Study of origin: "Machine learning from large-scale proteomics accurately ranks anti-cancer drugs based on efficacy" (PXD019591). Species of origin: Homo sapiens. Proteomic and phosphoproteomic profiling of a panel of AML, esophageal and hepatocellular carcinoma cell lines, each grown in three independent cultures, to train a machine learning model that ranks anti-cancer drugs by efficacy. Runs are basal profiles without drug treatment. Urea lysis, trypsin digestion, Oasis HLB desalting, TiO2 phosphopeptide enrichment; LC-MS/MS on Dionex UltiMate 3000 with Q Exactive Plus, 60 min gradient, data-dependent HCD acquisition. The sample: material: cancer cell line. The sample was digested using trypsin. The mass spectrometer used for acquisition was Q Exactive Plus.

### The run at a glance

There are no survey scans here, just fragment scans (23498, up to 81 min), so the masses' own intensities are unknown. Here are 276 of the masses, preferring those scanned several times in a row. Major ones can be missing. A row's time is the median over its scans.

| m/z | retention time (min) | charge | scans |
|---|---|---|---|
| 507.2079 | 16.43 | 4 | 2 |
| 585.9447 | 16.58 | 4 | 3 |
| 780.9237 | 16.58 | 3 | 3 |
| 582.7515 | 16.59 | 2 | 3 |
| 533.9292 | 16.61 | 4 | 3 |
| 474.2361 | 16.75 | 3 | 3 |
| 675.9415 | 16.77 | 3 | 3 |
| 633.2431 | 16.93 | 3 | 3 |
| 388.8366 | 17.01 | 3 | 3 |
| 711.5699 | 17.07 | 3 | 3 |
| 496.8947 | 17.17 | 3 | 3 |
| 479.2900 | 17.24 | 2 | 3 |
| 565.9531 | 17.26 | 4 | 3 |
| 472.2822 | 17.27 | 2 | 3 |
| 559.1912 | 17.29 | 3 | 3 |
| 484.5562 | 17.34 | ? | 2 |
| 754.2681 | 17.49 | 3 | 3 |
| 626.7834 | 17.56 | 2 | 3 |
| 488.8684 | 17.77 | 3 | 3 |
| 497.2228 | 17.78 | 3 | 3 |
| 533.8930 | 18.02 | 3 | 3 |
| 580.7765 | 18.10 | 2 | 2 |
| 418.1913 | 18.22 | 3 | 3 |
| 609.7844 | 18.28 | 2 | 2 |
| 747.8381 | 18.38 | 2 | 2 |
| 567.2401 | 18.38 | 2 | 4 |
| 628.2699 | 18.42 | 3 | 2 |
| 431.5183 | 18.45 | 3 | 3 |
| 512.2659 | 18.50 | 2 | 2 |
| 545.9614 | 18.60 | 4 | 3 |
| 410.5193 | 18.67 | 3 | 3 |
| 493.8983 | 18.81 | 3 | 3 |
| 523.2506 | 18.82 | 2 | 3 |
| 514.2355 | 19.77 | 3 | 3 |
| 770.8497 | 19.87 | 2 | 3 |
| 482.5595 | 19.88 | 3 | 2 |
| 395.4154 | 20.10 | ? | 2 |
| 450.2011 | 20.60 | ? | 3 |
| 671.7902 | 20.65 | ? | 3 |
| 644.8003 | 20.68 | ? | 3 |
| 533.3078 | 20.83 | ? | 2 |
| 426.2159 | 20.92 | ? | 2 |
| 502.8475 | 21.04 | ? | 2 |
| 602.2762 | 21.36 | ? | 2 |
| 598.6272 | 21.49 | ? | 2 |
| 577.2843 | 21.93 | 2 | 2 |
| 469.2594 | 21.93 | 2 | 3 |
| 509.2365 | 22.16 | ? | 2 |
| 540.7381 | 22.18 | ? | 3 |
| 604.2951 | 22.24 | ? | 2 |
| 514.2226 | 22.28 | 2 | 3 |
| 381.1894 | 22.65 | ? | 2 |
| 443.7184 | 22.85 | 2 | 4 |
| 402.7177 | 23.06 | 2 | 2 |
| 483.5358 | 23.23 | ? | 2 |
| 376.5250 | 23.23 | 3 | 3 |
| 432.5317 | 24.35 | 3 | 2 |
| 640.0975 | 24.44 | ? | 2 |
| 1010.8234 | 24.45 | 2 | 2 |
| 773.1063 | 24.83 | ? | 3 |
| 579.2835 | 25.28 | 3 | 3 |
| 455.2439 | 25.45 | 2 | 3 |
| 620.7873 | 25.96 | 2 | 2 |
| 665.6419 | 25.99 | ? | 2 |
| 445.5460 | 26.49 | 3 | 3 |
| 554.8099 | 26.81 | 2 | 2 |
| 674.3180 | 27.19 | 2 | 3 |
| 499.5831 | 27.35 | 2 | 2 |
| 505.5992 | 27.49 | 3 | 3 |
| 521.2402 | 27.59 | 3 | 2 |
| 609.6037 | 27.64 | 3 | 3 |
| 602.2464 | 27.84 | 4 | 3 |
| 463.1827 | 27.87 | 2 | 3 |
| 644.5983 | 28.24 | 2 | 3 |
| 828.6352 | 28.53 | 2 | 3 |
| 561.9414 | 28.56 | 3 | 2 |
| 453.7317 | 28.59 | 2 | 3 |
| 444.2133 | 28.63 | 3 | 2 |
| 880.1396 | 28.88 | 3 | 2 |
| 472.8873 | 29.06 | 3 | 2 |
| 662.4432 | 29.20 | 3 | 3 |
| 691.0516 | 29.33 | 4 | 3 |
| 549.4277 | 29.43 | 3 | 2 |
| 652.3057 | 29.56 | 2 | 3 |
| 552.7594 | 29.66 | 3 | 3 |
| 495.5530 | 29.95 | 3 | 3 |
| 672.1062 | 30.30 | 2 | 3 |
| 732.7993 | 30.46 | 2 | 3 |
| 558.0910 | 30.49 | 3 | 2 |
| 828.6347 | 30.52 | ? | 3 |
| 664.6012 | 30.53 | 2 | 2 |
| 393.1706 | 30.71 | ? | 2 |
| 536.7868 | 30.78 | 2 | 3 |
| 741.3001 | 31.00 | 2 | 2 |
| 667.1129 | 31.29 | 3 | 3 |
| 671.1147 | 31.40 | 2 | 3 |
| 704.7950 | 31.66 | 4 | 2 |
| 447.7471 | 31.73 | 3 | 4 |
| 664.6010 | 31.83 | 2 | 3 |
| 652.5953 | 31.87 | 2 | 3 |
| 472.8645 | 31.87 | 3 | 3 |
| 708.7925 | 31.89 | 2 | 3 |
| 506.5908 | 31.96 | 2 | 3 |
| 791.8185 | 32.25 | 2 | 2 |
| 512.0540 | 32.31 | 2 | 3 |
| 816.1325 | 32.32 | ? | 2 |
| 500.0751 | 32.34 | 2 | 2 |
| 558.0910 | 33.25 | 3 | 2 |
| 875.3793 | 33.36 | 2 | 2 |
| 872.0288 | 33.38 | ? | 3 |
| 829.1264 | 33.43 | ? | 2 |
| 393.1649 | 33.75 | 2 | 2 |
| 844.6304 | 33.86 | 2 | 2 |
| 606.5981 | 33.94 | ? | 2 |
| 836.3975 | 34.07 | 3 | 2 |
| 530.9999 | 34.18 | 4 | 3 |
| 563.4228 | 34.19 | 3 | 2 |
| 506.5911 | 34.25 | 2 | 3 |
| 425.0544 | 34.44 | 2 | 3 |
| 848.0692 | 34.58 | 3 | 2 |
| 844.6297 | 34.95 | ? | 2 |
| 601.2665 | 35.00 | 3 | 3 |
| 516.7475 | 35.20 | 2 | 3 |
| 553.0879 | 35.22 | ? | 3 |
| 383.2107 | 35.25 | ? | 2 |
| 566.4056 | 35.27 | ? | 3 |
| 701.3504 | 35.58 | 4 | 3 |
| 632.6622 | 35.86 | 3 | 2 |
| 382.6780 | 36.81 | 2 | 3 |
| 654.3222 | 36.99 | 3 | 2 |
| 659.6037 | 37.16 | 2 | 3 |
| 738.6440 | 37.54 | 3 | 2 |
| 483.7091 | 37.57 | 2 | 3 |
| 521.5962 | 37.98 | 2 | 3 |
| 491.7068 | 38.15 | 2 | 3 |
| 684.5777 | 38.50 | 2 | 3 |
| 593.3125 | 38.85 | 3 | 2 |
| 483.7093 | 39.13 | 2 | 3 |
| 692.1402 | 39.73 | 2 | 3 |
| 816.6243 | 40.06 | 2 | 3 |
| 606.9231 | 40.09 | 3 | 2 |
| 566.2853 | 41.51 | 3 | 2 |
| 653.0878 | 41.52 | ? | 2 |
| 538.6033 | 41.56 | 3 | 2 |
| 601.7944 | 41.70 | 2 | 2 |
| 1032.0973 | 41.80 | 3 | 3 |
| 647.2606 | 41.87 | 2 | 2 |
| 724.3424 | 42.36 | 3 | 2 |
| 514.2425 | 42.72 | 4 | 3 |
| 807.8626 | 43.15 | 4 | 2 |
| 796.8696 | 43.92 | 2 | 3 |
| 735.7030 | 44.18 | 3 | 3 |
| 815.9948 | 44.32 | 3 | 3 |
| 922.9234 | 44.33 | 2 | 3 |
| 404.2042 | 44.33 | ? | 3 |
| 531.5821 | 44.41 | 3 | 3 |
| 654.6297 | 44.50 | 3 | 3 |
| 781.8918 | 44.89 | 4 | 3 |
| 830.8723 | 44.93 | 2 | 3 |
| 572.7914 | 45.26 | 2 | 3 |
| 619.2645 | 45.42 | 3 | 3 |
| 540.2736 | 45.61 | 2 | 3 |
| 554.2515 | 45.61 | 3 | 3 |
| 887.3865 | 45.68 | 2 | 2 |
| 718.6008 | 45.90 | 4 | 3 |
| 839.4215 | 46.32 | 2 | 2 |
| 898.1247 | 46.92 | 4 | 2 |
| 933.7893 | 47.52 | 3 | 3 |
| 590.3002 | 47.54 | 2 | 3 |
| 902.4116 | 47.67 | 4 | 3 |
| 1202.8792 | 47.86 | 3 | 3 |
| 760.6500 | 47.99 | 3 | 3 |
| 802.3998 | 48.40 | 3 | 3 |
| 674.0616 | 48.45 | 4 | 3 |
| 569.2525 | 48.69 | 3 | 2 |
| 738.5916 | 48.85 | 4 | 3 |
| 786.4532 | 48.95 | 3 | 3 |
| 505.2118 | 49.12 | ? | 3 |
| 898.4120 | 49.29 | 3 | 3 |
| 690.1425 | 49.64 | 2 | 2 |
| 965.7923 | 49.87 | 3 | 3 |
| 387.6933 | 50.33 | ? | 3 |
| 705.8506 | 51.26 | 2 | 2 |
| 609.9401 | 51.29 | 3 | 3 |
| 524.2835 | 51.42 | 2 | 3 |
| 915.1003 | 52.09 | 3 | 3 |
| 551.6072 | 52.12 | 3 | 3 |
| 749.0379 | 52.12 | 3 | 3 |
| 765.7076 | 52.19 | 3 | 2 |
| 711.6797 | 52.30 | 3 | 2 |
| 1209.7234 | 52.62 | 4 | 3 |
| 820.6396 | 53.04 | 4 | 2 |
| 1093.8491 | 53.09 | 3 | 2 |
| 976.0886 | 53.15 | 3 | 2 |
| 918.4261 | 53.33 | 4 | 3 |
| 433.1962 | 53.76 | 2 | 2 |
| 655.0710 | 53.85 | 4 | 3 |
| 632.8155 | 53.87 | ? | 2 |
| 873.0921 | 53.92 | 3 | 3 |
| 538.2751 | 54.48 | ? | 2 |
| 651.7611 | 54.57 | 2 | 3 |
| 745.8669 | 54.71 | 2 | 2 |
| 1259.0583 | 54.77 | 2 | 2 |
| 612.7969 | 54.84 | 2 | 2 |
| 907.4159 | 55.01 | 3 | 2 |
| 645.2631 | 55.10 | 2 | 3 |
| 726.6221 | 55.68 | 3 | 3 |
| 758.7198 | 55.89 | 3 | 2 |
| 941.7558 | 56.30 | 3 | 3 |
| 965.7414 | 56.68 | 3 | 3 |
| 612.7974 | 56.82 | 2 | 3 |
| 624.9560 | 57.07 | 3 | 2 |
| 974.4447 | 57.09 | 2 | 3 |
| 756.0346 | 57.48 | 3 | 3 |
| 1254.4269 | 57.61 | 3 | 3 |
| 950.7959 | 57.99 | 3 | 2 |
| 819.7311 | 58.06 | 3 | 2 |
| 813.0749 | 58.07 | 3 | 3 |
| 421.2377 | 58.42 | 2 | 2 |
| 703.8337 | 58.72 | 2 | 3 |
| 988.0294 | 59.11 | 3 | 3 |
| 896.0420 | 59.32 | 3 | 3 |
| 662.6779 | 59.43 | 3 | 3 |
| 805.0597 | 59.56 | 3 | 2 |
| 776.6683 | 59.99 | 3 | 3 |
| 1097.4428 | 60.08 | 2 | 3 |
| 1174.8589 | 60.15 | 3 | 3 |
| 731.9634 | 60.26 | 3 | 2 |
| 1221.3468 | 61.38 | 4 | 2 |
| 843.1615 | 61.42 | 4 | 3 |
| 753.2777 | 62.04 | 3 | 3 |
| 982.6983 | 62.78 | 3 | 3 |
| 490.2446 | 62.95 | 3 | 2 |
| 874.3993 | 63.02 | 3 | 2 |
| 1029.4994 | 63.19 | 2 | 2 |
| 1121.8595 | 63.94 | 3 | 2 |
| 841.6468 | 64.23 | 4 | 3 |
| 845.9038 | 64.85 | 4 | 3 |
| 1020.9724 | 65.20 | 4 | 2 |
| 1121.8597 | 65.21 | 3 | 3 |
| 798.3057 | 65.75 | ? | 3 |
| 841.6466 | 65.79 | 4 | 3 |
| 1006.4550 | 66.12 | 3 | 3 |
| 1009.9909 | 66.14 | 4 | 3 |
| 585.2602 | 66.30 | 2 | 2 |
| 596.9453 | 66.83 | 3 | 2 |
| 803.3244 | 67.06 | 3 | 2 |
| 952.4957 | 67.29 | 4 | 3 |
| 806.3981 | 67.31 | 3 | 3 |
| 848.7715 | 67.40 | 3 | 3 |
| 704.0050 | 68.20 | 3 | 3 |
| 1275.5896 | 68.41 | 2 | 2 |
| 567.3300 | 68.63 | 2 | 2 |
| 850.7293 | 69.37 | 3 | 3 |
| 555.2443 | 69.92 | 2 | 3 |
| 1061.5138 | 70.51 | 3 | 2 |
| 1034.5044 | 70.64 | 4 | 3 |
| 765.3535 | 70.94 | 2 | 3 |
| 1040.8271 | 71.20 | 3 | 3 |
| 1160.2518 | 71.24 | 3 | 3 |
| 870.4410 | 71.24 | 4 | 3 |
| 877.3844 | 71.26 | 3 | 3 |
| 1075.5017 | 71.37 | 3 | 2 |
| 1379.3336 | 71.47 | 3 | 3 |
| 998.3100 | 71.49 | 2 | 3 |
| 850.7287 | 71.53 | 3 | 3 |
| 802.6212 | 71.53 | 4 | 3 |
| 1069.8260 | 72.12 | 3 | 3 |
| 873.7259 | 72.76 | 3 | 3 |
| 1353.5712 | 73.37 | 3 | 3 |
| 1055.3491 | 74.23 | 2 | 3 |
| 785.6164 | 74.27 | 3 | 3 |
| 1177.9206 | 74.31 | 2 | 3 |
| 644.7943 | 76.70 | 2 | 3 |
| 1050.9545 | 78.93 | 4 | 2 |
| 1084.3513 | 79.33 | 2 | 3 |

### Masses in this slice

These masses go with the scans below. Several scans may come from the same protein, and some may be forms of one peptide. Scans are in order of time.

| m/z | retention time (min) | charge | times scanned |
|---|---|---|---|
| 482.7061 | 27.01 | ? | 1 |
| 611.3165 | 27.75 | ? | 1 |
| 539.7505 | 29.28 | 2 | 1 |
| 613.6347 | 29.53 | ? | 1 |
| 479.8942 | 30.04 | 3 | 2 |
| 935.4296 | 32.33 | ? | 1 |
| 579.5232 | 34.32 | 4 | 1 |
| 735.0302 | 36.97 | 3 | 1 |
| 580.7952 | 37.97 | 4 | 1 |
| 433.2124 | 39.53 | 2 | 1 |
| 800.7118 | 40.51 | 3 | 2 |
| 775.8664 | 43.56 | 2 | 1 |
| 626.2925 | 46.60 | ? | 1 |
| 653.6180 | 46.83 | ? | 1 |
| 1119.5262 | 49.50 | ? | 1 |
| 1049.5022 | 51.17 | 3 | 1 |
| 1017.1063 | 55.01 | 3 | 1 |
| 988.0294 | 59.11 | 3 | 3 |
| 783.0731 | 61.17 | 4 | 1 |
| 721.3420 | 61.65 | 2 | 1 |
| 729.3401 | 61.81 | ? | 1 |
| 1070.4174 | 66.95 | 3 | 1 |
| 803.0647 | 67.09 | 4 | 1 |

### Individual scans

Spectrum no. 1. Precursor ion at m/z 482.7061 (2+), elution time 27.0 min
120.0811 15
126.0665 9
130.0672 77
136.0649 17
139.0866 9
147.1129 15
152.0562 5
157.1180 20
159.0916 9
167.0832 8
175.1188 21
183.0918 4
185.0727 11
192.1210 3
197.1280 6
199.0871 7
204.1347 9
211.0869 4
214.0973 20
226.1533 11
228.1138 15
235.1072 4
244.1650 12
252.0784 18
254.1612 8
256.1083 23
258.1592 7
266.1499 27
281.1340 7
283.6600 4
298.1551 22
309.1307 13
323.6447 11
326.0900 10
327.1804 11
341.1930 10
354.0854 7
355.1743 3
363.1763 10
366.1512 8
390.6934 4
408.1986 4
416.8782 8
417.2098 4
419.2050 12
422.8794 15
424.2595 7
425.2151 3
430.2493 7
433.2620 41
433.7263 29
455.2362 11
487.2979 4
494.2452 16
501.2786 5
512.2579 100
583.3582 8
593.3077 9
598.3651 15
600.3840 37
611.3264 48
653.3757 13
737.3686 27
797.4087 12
First choice: S[+79.9663]WVGGGHGK, 99%
Fragment ions: 147.1129 (y1) | 204.1347 (y2) | 341.1930 (y3) | 455.2362 (y5) | 512.2579 (y6) | 611.3264 (y7) | 797.4087 (y8) | 354.0854 (b2) | 390.6934 (y8-17^2) | 256.1083 (b2-98) | 355.1743 (b3-98) | 326.0900 (a2) | 309.1307 (int. GGGH) | 159.0916 (Imm-W)

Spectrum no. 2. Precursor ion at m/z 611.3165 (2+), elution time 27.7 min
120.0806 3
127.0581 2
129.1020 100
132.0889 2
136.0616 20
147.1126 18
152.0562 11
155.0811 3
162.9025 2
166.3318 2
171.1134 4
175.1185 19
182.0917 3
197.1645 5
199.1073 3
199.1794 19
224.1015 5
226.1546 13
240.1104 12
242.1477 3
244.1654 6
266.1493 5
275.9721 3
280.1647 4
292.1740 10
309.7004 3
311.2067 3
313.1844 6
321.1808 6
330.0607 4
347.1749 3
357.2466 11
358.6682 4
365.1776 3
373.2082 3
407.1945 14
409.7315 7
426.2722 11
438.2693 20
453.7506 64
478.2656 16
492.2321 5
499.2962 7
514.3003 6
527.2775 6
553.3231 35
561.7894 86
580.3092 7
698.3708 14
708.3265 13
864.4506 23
First choice: KINSAPSS[+79.9663]PIK, 85%
Fragment ions: 147.1126 (y1) | 357.2466 (y3) | 708.3265 (y6) | 514.3003 (b5) | 698.3708 (b7) | 129.1020 (y1-18) | 426.2722 (y4-98) | 864.4506 (b9-98)

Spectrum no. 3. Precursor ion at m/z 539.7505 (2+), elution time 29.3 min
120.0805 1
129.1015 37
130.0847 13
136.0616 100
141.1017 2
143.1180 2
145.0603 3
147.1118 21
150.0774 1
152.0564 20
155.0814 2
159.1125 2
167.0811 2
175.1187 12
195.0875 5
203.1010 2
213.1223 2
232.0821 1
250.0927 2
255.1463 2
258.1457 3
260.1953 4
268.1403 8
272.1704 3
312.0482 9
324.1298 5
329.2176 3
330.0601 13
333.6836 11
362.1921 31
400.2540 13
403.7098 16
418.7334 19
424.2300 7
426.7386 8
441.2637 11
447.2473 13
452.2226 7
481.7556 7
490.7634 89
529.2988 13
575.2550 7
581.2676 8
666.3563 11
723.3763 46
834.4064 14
First choice: SGIGHEAS[+79.9663]LK, 99%
Fragment ions: 147.1118 (y1) | 260.1953 (y2) | 145.0603 (b2) | 258.1457 (b3) | 452.2226 (b5) | 581.2676 (b6) | 129.1015 (y1-18) | 130.0847 (y1-17) | 329.2176 (y3-98) | 400.2540 (y4-98) | 529.2988 (y5-98) | 666.3563 (y6-98) | 333.6836 (y6-98^2) | 723.3763 (y7-98) | 362.1921 (y7-98^2) | 418.7334 (y8-98^2) | 447.2473 (y9-98^2) | 834.4064 (b9-98) | 424.2300 (a5) | 490.7634 (prec-98^2) | 195.0875 (int. GH) | 324.1298 (int. GHE)

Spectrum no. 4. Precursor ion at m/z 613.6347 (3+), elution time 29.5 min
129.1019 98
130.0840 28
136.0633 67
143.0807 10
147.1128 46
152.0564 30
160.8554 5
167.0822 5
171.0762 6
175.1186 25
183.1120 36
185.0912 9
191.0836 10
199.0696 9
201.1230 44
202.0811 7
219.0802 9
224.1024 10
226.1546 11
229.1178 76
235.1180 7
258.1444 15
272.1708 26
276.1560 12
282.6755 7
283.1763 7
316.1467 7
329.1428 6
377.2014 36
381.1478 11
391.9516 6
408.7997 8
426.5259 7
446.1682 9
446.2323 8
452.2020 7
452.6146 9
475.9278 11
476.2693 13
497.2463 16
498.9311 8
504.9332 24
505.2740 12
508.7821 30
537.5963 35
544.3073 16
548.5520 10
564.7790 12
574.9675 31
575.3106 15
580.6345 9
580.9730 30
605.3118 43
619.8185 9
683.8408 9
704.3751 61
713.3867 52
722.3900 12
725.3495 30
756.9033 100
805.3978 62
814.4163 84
First choice: LDSPSRS[+79.9663]PSKVEVTEK, 60%; else LDSPS[+79.9663]RSPSKVEVTEK, 20%; else LDS[+79.9663]PSRSPSKVEVTEK, 15%
Localization is not certain.
Fragment ions for the leading candidate: 147.1128 (y1) | 276.1560 (y2) | 377.2014 (y3) | 476.2693 (y4) | 605.3118 (y5) | 704.3751 (y6) | 508.7821 (y9^2) | 537.5963 (y14^3) | 229.1178 (b2) | 316.1467 (b3) | 129.1019 (y1-18) | 130.0840 (y1-17) | 258.1444 (y2-18) | 713.3867 (y13-98^2) | 756.9033 (y14-98^2) | 814.4163 (y15-98^2) | 725.3495 (b7-98) | 201.1230 (a2) | 580.9730 (prec-98^3) | 167.0822 (int. SP-18) | 185.0912 (int. SP)

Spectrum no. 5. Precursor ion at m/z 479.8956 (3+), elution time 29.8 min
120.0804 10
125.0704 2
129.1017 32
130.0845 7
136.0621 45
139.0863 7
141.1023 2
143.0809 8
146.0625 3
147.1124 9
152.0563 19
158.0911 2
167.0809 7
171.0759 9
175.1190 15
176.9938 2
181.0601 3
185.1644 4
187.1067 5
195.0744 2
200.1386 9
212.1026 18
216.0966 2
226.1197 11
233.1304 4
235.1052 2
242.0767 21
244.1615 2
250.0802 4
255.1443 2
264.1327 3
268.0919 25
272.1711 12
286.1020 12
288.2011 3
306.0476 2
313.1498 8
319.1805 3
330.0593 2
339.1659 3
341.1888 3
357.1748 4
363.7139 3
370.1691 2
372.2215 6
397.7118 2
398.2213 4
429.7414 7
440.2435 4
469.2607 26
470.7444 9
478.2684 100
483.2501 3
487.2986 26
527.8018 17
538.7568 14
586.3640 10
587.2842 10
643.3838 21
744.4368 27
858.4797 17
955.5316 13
First choice: S[+79.9663]TDVPNTGVSKPR, 55%; else ST[+79.9663]DVPNTGVSKPR, 45%
Localization is not certain.
Fragment ions for the leading candidate: 175.1190 (y1) | 272.1711 (y2) | 487.2986 (y4) | 586.3640 (y5) | 643.3838 (y6) | 744.4368 (y7) | 858.4797 (y8) | 429.7414 (y8^2) | 955.5316 (y9) | 478.2684 (y9^2) | 527.8018 (y10^2) | 158.0911 (y1-17) | 255.1443 (y2-17) | 363.7139 (y7-18^2) | 469.2607 (y9-18^2) | 171.0759 (b2-98) | 286.1020 (b3-98) | 187.1067 (int. VS) | 212.1026 (int. PN) | 216.0966 (int. NT) | 313.1498 (int. PNT) | 370.1691 (int. PNTG) | 372.2215 (int. GVSK)

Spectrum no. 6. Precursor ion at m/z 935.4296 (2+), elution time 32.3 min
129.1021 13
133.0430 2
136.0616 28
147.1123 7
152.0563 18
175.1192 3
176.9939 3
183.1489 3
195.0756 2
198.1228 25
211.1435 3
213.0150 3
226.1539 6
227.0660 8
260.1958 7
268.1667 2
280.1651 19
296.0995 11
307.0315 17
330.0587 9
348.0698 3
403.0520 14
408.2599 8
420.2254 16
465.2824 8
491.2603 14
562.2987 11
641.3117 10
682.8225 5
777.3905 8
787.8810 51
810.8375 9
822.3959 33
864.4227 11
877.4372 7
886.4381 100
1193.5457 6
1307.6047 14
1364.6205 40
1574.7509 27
First choice: KS[+79.9663]PLGGGGGSGASSQAAC[+57.0215]LK, 99%
Fragment ions: 147.1123 (y1) | 260.1958 (y2) | 420.2254 (y3) | 491.2603 (y4) | 562.2987 (y5) | 777.3905 (y7) | 864.4227 (y8) | 1193.5457 (y13) | 1307.6047 (y15) | 1364.6205 (y16) | 1574.7509 (y18) | 787.8810 (y18^2) | 296.0995 (b2) | 129.1021 (y1-18) | 822.3959 (y19-98^2) | 198.1228 (b2-98) | 408.2599 (b4-98) | 465.2824 (b5-98) | 641.3117 (b16-98^2) | 886.4381 (prec-98^2) | 183.1489 (int. PL-28) | 211.1435 (int. PL) | 268.1667 (int. PLG) | 133.0430 (Imm-C(cam))

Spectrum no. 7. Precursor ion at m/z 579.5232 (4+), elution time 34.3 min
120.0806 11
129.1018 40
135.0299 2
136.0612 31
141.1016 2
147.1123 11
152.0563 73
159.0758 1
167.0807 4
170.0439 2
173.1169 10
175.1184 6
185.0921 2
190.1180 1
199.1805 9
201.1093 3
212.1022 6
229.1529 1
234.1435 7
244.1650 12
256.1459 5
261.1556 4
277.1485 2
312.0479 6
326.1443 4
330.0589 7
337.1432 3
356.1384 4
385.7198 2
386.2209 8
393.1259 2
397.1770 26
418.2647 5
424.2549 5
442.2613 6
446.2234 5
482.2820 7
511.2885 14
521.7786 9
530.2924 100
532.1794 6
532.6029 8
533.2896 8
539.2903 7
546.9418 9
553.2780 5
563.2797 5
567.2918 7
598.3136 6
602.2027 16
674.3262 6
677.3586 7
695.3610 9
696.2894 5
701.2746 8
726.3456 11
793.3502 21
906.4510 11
First choice: KFSGFSAKPNNSGEAPSS[+79.9663]PTPK, 80%; else KFSGFSAKPNNSGEAPSSPT[+79.9663]PK, 5%
Localization is not certain.
Fragment ions for the leading candidate: 147.1123 (y1) | 244.1650 (y2) | 442.2613 (y4) | 696.2894 (y6) | 793.3502 (y7) | 397.1770 (y7^2) | 567.2918 (b5) | 726.3456 (b14^2) | 129.1018 (y1-18) | 424.2549 (y4-18) | 511.2885 (y5-98) | 256.1459 (y5-98^2) | 598.3136 (y6-98) | 695.3610 (y7-98) | 326.1443 (int. PNN) | 120.0806 (Imm-F)

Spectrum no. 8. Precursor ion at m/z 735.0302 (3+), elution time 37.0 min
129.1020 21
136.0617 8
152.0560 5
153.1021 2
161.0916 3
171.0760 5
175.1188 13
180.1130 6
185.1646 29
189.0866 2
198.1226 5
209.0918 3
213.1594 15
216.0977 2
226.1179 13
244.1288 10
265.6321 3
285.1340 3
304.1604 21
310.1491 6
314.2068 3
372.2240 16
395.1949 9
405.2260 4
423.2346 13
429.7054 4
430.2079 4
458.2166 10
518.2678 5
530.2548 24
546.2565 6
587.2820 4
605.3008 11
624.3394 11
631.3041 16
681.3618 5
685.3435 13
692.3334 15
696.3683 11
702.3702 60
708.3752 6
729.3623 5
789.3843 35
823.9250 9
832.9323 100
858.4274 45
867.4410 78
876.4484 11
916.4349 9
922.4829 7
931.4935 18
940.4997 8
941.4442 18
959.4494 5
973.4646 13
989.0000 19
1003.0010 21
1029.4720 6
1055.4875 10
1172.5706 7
First choice: no peptide assigned

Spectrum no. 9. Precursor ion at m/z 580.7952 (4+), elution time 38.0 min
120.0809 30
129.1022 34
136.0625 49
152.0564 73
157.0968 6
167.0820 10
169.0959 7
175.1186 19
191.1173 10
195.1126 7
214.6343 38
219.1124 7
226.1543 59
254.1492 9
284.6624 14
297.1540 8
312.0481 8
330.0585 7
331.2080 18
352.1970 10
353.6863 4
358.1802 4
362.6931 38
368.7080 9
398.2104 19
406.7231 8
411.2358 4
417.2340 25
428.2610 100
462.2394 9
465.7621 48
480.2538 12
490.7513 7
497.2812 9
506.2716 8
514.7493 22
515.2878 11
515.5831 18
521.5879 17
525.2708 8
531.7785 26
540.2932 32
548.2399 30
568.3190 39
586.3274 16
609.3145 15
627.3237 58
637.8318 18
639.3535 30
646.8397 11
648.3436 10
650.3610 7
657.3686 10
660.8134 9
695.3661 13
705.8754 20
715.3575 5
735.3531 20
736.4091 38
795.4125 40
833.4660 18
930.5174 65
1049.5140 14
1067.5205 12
First choice: FAAHISPAQGSPKPPPAAS[+79.9663]PGVR, 99%
Fragment ions: 175.1186 (y1) | 331.2080 (y3) | 428.2610 (y4) | 214.6343 (y4^2) | 514.7493 (y10^2) | 219.1124 (b2) | 540.2932 (b5) | 627.3237 (b6) | 362.6931 (b7^2) | 795.4125 (b8) | 398.2104 (b8^2) | 462.2394 (b9^2) | 490.7513 (b10^2) | 1067.5205 (b11) | 646.8397 (b13^2) | 695.3661 (b14^2) | 411.2358 (y4-17) | 497.2812 (y5-98) | 568.3190 (y6-98) | 284.6624 (y6-98^2) | 639.3535 (y7-98) | 736.4091 (y8-98) | 368.7080 (y8-98^2) | 833.4660 (y9-98) | 417.2340 (y9-98^2) | 930.5174 (y10-98) | 465.7621 (y10-98^2) | 650.3610 (y14-98^2) | 609.3145 (b6-18) | 353.6863 (b7-18^2) | 1049.5140 (b11-18) | 637.8318 (b13-18^2) | 191.1173 (a2) | 129.1022 (int. GV-28) | 157.0968 (int. GV) | 169.0959 (int. PA) | 195.1126 (int. PP) | 226.1543 (int. PK) | 254.1492 (int. PGV) | 297.1540 (int. PAQ) | 120.0809 (Imm-F)

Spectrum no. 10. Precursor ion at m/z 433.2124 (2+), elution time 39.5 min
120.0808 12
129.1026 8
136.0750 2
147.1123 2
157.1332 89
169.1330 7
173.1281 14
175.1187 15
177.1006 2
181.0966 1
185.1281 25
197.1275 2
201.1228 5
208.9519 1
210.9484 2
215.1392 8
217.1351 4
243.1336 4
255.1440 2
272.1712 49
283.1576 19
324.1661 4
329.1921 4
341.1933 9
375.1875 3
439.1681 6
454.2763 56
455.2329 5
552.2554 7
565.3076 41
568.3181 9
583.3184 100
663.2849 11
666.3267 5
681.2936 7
First choice: ALEIS[+79.9663]PR, 99%
Fragment ions: 175.1187 (y1) | 272.1712 (y2) | 439.1681 (y3) | 552.2554 (y4) | 681.2936 (y5) | 185.1281 (b2) | 255.1440 (y2-17) | 341.1933 (y3-98) | 454.2763 (y4-98) | 583.3184 (y5-98) | 663.2849 (y5-18) | 157.1332 (a2) | 215.1392 (int. LE-28) | 243.1336 (int. LE)

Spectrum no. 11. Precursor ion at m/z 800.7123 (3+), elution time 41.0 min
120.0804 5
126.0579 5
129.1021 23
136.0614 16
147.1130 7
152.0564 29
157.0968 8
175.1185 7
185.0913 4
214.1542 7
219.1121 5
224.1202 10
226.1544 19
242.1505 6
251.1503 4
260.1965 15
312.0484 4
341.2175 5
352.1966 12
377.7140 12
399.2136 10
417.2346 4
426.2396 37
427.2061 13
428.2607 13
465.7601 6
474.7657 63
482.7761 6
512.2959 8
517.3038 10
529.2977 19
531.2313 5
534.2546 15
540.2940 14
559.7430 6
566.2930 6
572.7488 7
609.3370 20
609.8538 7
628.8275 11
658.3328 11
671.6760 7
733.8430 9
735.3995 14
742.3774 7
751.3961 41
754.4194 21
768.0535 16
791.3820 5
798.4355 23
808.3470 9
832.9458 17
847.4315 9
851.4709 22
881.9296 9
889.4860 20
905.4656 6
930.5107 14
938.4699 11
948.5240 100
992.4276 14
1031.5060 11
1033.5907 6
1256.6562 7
Against scan 9, this peptide measures about 79.96 Da heavier. Recurring here: scan 9's b2, b5, y1 and y4.
First choice: FAAHIS[+79.9663]PAQGS[+79.9663]PKPPPAASPGVR, 90%
Fragment ions: 175.1185 (y1) | 428.2607 (y4) | 754.4194 (y8) | 377.7140 (y8^2) | 851.4709 (y9) | 426.2396 (y9^2) | 948.5240 (y10) | 474.7657 (y10^2) | 219.1121 (b2) | 427.2061 (b4) | 540.2940 (b5) | 417.2346 (y9-18^2) | 930.5107 (y10-18) | 465.7601 (y10-18^2) | 798.4355 (y17-98^2) | 881.9296 (y18-98^2) | 938.4699 (y19-98^2) | 905.4656 (b9-98) | 399.2136 (a4) | 512.2959 (a5) | 768.0535 (prec-98^3) | 129.1021 (int. GV-28) | 157.0968 (int. GV) | 185.0913 (int. SP) | 226.1544 (int. PK) | 251.1503 (int. HI) | 120.0804 (Imm-F)

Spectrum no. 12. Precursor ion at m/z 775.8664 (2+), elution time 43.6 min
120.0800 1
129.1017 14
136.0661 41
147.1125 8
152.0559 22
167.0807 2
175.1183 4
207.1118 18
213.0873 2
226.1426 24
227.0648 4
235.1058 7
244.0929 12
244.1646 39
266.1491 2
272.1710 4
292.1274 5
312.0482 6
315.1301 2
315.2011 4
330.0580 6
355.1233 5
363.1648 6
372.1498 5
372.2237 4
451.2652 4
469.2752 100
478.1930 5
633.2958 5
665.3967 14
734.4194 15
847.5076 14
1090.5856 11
First choice: AYQDQIS[+79.9663]PVPGAPK, 99%
Fragment ions: 147.1125 (y1) | 244.1646 (y2) | 315.2011 (y3) | 372.2237 (y4) | 469.2752 (y5) | 665.3967 (y7) | 235.1058 (b2) | 363.1648 (b3) | 478.1930 (b4) | 129.1017 (y1-18) | 734.4194 (y8-98) | 847.5076 (y9-98) | 1090.5856 (y11-98) | 207.1118 (a2) | 244.0929 (int. QD) | 292.1274 (int. YQ) | 372.1498 (int. QDQ)

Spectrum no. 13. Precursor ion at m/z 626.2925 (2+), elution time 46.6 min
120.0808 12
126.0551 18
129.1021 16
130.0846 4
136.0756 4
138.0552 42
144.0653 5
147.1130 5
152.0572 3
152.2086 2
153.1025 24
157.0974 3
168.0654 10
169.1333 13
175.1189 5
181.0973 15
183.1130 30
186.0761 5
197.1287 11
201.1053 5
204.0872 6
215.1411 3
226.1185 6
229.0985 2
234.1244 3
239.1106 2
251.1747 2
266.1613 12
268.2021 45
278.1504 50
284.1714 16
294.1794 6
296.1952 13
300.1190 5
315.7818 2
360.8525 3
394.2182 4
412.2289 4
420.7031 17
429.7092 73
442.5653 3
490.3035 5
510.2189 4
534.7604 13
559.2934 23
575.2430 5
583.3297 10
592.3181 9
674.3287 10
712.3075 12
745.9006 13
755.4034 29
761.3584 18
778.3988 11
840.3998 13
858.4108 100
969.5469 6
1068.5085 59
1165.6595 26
First choice: IS[+79.9663]LPSDFQHK, 99%
Fragment ions: 147.1130 (y1) | 284.1714 (y2) | 412.2289 (y3) | 559.2934 (y4) | 674.3287 (y5) | 761.3584 (y6) | 858.4108 (y7) | 429.7092 (y7^2) | 129.1021 (y1-18) | 130.0846 (y1-17) | 266.1613 (y2-18) | 394.2182 (y3-18) | 840.3998 (y7-18) | 420.7031 (y7-18^2) | 183.1130 (b2-98) | 296.1952 (b3-98) | 300.1190 (int. PSD) | 575.2430 (int. PSDFQ) | 712.3075 (int. PSDFQH) | 120.0808 (Imm-F)

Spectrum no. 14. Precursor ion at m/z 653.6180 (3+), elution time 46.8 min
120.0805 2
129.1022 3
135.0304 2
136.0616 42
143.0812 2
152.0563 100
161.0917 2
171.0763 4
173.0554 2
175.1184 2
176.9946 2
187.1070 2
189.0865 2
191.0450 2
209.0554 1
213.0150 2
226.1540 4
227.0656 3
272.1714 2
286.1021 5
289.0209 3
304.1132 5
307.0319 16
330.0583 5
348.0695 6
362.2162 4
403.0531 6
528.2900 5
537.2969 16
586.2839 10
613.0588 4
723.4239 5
First choice: STDVGFT[+79.9663]PPSS[+79.9663]PPTRPR, 70%; else STDVGFT[+79.9663]PPS[+79.9663]SPPTRPR, 15%
Localization is not certain.
Fragment ions for the leading candidate: 175.1184 (y1) | 272.1714 (y2) | 723.4239 (y6) | 362.2162 (y6^2) | 586.2839 (y10^2) | 189.0865 (b2) | 304.1132 (b3) | 537.2969 (y10-98^2) | 171.0763 (b2-18) | 286.1021 (b3-18) | 161.0917 (a2) | 120.0805 (Imm-F)

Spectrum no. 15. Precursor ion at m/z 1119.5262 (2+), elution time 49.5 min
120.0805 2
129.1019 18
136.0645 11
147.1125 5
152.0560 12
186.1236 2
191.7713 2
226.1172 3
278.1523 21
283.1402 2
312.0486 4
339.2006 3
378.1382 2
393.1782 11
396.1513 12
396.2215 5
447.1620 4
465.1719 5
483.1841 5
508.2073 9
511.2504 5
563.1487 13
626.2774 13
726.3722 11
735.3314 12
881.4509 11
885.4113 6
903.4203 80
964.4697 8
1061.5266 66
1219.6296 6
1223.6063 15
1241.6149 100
First choice: QNSTS[+79.9663]LTGKPGALPANLDDMK, 30%; else QNS[+79.9663]TSLTGKPGALPANLDDMK, 25%; else QNSTSLT[+79.9663]GKPGALPANLDDMK, 20%; else QNST[+79.9663]SLTGKPGALPANLDDMK, 15%
Localization is not certain.
Fragment ions for the leading candidate: 147.1125 (y1) | 278.1523 (y2) | 393.1782 (y3) | 508.2073 (y4) | 735.3314 (y6) | 903.4203 (y8) | 1241.6149 (y12) | 129.1019 (y1-18) | 885.4113 (y8-18) | 1223.6063 (y12-18) | 186.1236 (int. GK) | 226.1172 (int. PGA) | 283.1402 (int. PAN) | 339.2006 (int. PGAL) | 396.2215 (int. LPAN) | 483.1841 (int. TS[+79.9663]LT) | 511.2504 (int. PANLD) | 626.2774 (int. PANLDD)

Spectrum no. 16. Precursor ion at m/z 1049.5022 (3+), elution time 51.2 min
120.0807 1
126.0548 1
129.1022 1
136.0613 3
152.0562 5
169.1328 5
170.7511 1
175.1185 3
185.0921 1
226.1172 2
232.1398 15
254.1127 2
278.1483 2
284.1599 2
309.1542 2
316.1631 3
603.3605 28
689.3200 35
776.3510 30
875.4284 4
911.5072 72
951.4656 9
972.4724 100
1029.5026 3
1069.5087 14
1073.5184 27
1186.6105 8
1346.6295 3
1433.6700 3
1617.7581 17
First choice: FSVIRPQT[+79.9663]PPPQTPSSC[+57.0215]LTPVSPGTSDGR, 75%; else FS[+79.9663]VIRPQTPPPQTPSSC[+57.0215]LTPVSPGTSDGR, 10%
Localization is not certain.
Fragment ions for the leading candidate: 175.1185 (y1) | 232.1398 (y2) | 689.3200 (y7) | 776.3510 (y8) | 875.4284 (y9) | 972.4724 (y10) | 1073.5184 (y11) | 1186.6105 (y12) | 1346.6295 (y13) | 1433.6700 (y14) | 1617.7581 (y16) | 1069.5087 (y21^2) | 603.3605 (b5) | 316.1631 (b3-18) | 911.5072 (b8-98) | 185.0921 (int. PS) | 226.1172 (int. PQ) | 284.1599 (int. PVS) | 120.0807 (Imm-F)

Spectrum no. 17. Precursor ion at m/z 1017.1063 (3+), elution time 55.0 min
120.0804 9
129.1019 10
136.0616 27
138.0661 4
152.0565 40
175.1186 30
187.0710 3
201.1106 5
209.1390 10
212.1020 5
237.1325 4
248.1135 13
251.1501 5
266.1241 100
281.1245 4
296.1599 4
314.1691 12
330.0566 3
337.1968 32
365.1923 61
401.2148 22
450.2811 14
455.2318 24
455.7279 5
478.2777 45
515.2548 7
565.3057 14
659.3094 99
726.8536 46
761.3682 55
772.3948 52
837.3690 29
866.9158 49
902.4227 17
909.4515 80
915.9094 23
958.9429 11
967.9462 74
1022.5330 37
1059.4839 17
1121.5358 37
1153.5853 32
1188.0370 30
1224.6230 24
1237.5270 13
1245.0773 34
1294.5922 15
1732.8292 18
First choice: AGHVLSSS[+79.9663]AGNSAPNS[+79.9663]PMAMLHIGSNPER, 45%; else AGHVLSS[+79.9663]SAGNSAPNS[+79.9663]PMAMLHIGSNPER, 30%; else AGHVLSSSAGNS[+79.9663]APNS[+79.9663]PMAMLHIGSNPER, 25%
Localization is not certain.
Fragment ions for the leading candidate: 175.1186 (y1) | 401.2148 (y3) | 201.1106 (y3^2) | 515.2548 (y4) | 659.3094 (y6) | 772.3948 (y7) | 909.4515 (y8) | 455.2318 (y8^2) | 1022.5330 (y9) | 1153.5853 (y10) | 1224.6230 (y11) | 726.8536 (y13^2) | 915.9094 (y16^2) | 266.1241 (b3) | 365.1923 (b4) | 478.2777 (b5) | 565.3057 (b6) | 761.3682 (y14-98^2) | 1732.8292 (y16-98) | 866.9158 (y16-98^2) | 902.4227 (y17-98^2) | 1237.5270 (y24-98^2) | 248.1135 (b3-18) | 1121.5358 (b13-98) | 337.1968 (a4) | 450.2811 (a5) | 209.1390 (int. HV-28) | 212.1020 (int. PN) | 237.1325 (int. HV) | 251.1501 (int. LH)

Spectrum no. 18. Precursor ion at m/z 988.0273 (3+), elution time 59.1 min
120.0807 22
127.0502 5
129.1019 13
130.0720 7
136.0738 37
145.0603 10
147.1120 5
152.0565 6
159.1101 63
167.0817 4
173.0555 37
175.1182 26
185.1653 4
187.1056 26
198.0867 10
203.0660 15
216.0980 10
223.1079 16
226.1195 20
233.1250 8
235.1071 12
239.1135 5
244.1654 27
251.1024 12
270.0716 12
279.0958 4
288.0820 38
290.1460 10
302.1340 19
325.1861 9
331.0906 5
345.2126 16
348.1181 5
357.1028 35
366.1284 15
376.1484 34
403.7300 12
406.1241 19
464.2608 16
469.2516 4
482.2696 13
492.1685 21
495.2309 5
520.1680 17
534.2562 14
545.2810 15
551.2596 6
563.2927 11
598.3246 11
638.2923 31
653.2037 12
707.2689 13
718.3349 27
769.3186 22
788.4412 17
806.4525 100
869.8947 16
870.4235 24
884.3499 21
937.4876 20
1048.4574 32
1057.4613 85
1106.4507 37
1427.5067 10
First choice: DGDSYDPY[+79.9663]DFS[+79.9663]DTEEEMPQVHTPK, 35%; else DGDSYDPYDFS[+79.9663]DT[+79.9663]EEEMPQVHTPK, 30%; else DGDSYDPY[+79.9663]DFSDT[+79.9663]EEEMPQVHTPK, 25%
Localization is not certain.
Fragment ions for the leading candidate: 147.1120 (y1) | 244.1654 (y2) | 345.2126 (y3) | 482.2696 (y4) | 806.4525 (y7) | 403.7300 (y7^2) | 937.4876 (y8) | 469.2516 (y8^2) | 173.0555 (b2) | 288.0820 (b3) | 653.2037 (b6) | 129.1019 (y1-18) | 464.2608 (y4-18) | 233.1250 (y4-17^2) | 788.4412 (y7-18) | 1106.4507 (y18-98^2) | 270.0716 (b3-18) | 357.1028 (b4-18) | 520.1680 (b5-18) | 145.0603 (a2) | 203.0660 (int. DS) | 223.1079 (int. SY-28) | 226.1195 (int. PQ) | 239.1135 (int. HT) | 251.1024 (int. SY) | 279.0958 (int. YD) | 325.1861 (int. PQV) | 348.1181 (int. DSY-18) | 366.1284 (int. DSY) | 376.1484 (int. YDP) | 563.2927 (int. PQVHT) | 120.0807 (Imm-F) | 136.0738 (Imm-Y)

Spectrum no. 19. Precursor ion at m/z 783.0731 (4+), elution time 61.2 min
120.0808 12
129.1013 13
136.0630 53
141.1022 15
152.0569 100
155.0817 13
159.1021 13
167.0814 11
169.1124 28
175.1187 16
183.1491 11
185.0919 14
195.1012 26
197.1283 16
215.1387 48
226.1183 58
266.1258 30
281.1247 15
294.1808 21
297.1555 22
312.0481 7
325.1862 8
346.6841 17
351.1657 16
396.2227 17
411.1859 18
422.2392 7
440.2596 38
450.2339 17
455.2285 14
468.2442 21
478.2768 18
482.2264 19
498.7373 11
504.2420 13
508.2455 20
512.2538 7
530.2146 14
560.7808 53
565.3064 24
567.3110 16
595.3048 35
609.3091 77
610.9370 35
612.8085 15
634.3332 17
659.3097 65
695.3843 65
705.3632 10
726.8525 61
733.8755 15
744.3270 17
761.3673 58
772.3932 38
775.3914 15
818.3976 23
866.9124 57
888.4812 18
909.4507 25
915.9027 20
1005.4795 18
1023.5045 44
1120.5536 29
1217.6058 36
First choice: AGHVLSS[+79.9663]SAGNS[+79.9663]APNS[+79.9663]PMAMLHIGSNPER, 30%; else AGHVLSS[+79.9663]S[+79.9663]AGNSAPNS[+79.9663]PMAMLHIGSNPER, 25%; else AGHVLSSS[+79.9663]AGNS[+79.9663]APNS[+79.9663]PMAMLHIGSNPER, 25%; else AGHVLS[+79.9663]SS[+79.9663]AGNSAPNS[+79.9663]PMAMLHIGSNPER, 5%
Localization is not certain.
Fragment ions for the leading candidate: 175.1187 (y1) | 659.3097 (y6) | 772.3932 (y7) | 909.4507 (y8) | 455.2285 (y8^2) | 612.8085 (y11^2) | 726.8525 (y13^2) | 915.9027 (y16^2) | 610.9370 (y16^3) | 266.1258 (b3) | 478.2768 (b5) | 565.3064 (b6) | 761.3673 (y14-98^2) | 866.9124 (y16-98^2) | 634.3332 (b7-98)

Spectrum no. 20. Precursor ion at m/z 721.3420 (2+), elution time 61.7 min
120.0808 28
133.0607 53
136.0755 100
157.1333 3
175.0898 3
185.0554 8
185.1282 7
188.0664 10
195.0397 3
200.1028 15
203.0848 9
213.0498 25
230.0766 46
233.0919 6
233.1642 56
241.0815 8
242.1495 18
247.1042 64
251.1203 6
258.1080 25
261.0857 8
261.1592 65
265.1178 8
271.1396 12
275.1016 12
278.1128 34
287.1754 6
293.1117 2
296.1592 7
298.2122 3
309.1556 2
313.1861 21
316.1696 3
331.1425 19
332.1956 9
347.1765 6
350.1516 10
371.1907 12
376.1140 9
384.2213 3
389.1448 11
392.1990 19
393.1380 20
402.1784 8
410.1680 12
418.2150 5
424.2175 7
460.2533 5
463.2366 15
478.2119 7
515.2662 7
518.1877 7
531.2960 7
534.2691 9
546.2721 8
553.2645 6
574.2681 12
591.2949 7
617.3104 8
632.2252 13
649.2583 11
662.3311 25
First choice: LFMAQALQEYNN, 99%
Fragment ions: 133.0607 (y1) | 247.1042 (y2) | 410.1680 (y3) | 261.1592 (b2) | 392.1990 (b3) | 463.2366 (b4) | 591.2949 (b5) | 662.3311 (b6) | 230.0766 (y2-17) | 393.1380 (y3-17) | 649.2583 (y5-18) | 574.2681 (b5-17) | 233.1642 (a2) | 157.1333 (int. AL-28) | 175.0898 (int. MA-28) | 185.1282 (int. AL) | 200.1028 (int. AQ) | 203.0848 (int. MA) | 242.1495 (int. LQ) | 258.1080 (int. QE) | 265.1178 (int. EY-28) | 271.1396 (int. AQA) | 275.1016 (int. EY-18) | 278.1128 (int. YN) | 293.1117 (int. EY) | 313.1861 (int. QAL) | 331.1425 (int. MAQ) | 350.1516 (int. FMA) | 371.1907 (int. LQE) | 384.2213 (int. AQAL) | 402.1784 (int. MAQA) | 478.2119 (int. FMAQ) | 120.0808 (Imm-F) | 136.0755 (Imm-Y)

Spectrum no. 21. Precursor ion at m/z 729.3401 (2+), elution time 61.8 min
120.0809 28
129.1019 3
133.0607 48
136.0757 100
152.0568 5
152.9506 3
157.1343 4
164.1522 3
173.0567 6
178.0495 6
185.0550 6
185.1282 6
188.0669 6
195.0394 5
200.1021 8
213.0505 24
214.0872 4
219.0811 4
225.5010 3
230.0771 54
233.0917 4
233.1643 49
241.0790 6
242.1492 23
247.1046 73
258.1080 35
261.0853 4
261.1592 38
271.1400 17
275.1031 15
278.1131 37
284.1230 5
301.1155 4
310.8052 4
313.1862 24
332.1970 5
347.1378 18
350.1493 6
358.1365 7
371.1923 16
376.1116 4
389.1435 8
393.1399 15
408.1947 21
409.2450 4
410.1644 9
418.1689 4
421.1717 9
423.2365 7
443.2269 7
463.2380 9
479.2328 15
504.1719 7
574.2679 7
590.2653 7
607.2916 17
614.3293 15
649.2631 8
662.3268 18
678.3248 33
Against scan 20, this peptide measures about 16.00 Da heavier. Shared peaks include that scan's b2, y1, y2 and y3. Shifted by that mass: that scan's b3 to 408.1947, b4 to 479.2328, b5 to 607.2916, b6 to 678.3248.
First choice: LFM[+15.9949]AQALQEYNN, 99%
Fragment ions: 133.0607 (y1) | 247.1046 (y2) | 410.1644 (y3) | 261.1592 (b2) | 408.1947 (b3) | 479.2328 (b4) | 607.2916 (b5) | 678.3248 (b6) | 230.0771 (y2-17) | 393.1399 (y3-17) | 649.2631 (y5-18) | 590.2653 (b5-17) | 614.3293 (b6-64) | 233.1643 (a2) | 157.1343 (int. AL-28) | 185.1282 (int. AL) | 200.1021 (int. AQ) | 219.0811 (int. M[+15.9949]A) | 242.1492 (int. LQ) | 258.1080 (int. QE) | 271.1400 (int. AQA) | 278.1131 (int. YN) | 313.1862 (int. QAL) | 347.1378 (int. M[+15.9949]AQ) | 371.1923 (int. LQE) | 421.1717 (int. QEY) | 120.0809 (Imm-F) | 136.0757 (Imm-Y)

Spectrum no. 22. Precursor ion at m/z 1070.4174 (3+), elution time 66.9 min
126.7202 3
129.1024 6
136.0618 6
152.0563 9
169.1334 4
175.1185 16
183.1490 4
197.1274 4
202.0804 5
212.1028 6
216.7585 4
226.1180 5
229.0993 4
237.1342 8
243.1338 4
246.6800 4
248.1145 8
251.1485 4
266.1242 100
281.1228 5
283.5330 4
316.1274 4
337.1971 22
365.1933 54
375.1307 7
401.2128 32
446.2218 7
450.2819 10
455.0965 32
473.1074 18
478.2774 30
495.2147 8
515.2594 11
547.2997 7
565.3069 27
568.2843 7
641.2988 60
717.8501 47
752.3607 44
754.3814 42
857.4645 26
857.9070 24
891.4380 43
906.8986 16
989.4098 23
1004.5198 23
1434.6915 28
First choice: AGHVLSSS[+79.9663]AGNS[+79.9663]APNS[+79.9663]PMAMLHIGS[+79.9663]NPER, 40%; else AGHVLSS[+79.9663]SAGNS[+79.9663]APNS[+79.9663]PMAMLHIGS[+79.9663]NPER, 30%; else AGHVLSS[+79.9663]S[+79.9663]AGNSAPNS[+79.9663]PMAMLHIGS[+79.9663]NPER, 20%
Localization is not certain.
Fragment ions for the leading candidate: 175.1185 (y1) | 401.2128 (y3) | 515.2594 (y4) | 989.4098 (y8) | 495.2147 (y8^2) | 266.1242 (b3) | 365.1933 (b4) | 478.2774 (b5) | 565.3069 (b6) | 641.2988 (y6-98) | 754.3814 (y7-98) | 891.4380 (y8-98) | 446.2218 (y8-98^2) | 1004.5198 (y9-98) | 568.2843 (y10-98^2) | 1434.6915 (y13-98) | 717.8501 (y13-98^2) | 906.8986 (y16-98^2) | 248.1145 (b3-18) | 547.2997 (b6-18) | 337.1971 (a4) | 450.2819 (a5) | 212.1028 (int. PN) | 229.0993 (int. PM) | 237.1342 (int. HV) | 251.1485 (int. LH)

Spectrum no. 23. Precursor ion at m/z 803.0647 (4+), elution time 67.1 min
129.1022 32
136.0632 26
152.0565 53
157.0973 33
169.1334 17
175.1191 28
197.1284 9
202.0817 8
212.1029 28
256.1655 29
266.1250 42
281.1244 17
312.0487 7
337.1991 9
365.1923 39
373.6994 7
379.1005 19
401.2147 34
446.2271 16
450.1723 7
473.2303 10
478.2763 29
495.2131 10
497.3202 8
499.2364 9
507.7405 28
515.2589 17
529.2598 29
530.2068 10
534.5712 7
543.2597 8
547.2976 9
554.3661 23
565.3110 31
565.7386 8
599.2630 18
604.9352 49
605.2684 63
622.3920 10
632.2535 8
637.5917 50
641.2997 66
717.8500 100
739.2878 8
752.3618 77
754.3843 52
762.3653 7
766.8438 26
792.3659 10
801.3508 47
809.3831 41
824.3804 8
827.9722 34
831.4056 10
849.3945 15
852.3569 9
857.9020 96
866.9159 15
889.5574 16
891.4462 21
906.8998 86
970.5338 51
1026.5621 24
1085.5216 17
First choice: AGHVLSSS[+79.9663]AGNS[+79.9663]APNS[+79.9663]PMAMLHIGS[+79.9663]NPER, 35%; else AGHVLSS[+79.9663]SAGNS[+79.9663]APNS[+79.9663]PMAMLHIGS[+79.9663]NPER, 30%; else AGHVLSS[+79.9663]S[+79.9663]AGNSAPNS[+79.9663]PMAMLHIGS[+79.9663]NPER, 25%
Localization is not certain.
Fragment ions for the leading candidate: 175.1191 (y1) | 401.2147 (y3) | 515.2589 (y4) | 739.2878 (y6) | 852.3569 (y7) | 495.2131 (y8^2) | 766.8438 (y13^2) | 637.5917 (y16^3) | 266.1250 (b3) | 365.1923 (b4) | 478.2763 (b5) | 565.3110 (b6) | 641.2997 (y6-98) | 754.3843 (y7-98) | 891.4462 (y8-98) | 446.2271 (y8-98^2) | 717.8500 (y13-98^2) | 801.3508 (y14-98^2) | 906.8998 (y16-98^2) | 547.2976 (b6-18) | 565.7386 (b12-98^2) | 337.1991 (a4) | 212.1029 (int. PN) | 379.1005 (int. PNS[+79.9663])

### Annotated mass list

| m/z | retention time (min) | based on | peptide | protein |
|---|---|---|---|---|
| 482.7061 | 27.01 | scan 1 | S[+79.9663]WVGGGHGK | CLEC16A |
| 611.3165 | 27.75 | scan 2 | KINSAPSS[+79.9663]PIK | E2F8 |
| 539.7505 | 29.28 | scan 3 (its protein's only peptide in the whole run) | SGIGHEAS[+79.9663]LK | GPATCH11 (rests on one peptide) |
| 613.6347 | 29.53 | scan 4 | LDSPSRS[+79.9663]PSKVEVTEK (site uncertain) | C2CD2L |
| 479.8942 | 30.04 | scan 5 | S[+79.9663]TDVPNTGVSKPR (site uncertain) | PKP4 |
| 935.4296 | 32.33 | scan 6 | KS[+79.9663]PLGGGGGSGASSQAAC[+57.0215]LK | MSL1 |
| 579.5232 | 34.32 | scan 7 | KFSGFSAKPNNSGEAPSS[+79.9663]PTPK (site uncertain) | LIG3 |
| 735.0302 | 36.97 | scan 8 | unlabelled | - |
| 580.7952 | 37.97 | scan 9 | FAAHISPAQGSPKPPPAAS[+79.9663]PGVR | TFEB |
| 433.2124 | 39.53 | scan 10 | ALEIS[+79.9663]PR | SLX4 |
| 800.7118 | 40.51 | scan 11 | FAAHIS[+79.9663]PAQGS[+79.9663]PKPPPAASPGVR | TFEB |
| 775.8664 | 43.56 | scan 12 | AYQDQIS[+79.9663]PVPGAPK | MRTFA |
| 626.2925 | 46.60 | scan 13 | IS[+79.9663]LPSDFQHK | MAP3K21 (or a close relative) |
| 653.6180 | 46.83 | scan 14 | STDVGFT[+79.9663]PPSS[+79.9663]PPTRPR (site uncertain) | KIF21B |
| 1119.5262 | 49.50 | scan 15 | QNSTS[+79.9663]LTGKPGALPANLDDMK (site uncertain) | MRTFA |
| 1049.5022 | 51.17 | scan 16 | FSVIRPQT[+79.9663]PPPQTPSSC[+57.0215]LTPVSPGTSDGR (site uncertain) | SLX4 |
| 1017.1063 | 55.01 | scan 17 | AGHVLSSS[+79.9663]AGNSAPNS[+79.9663]PMAMLHIGSNPER (site uncertain) | TFEB |
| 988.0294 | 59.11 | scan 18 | DGDSYDPY[+79.9663]DFS[+79.9663]DTEEEMPQVHTPK (site uncertain) | MCM3 |
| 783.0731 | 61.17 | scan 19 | AGHVLSS[+79.9663]SAGNS[+79.9663]APNS[+79.9663]PMAMLHIGSNPER (site uncertain) | TFEB |
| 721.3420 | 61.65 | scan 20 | LFMAQALQEYNN | EIF3H |
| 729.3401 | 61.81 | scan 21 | LFM[+15.9949]AQALQEYNN | EIF3H |
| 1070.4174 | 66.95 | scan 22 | AGHVLSSS[+79.9663]AGNS[+79.9663]APNS[+79.9663]PMAMLHIGS[+79.9663]NPER (site uncertain) | TFEB |
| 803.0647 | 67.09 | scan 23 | AGHVLSSS[+79.9663]AGNS[+79.9663]APNS[+79.9663]PMAMLHIGS[+79.9663]NPER (site uncertain) | TFEB |

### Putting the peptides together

- Scans 9, 11, 17, 19, 22 and 23: 2 peptides of Transcription factor EB (TFEB, P19484). These scans cover residues 104-155 of its 476 residues.
- Scans 10 and 16: 2 peptides of Structure-specific endonuclease subunit SLX4 (SLX4, Q8IY92). These scans cover residues 1181-1187 and 1308-1336 of its 1834 residues.
- Scans 12 and 15: 2 peptides of Myocardin-related transcription factor A (MRTFA, Q969V6). These scans cover residues 331-351 and 379-392 of its 931 residues.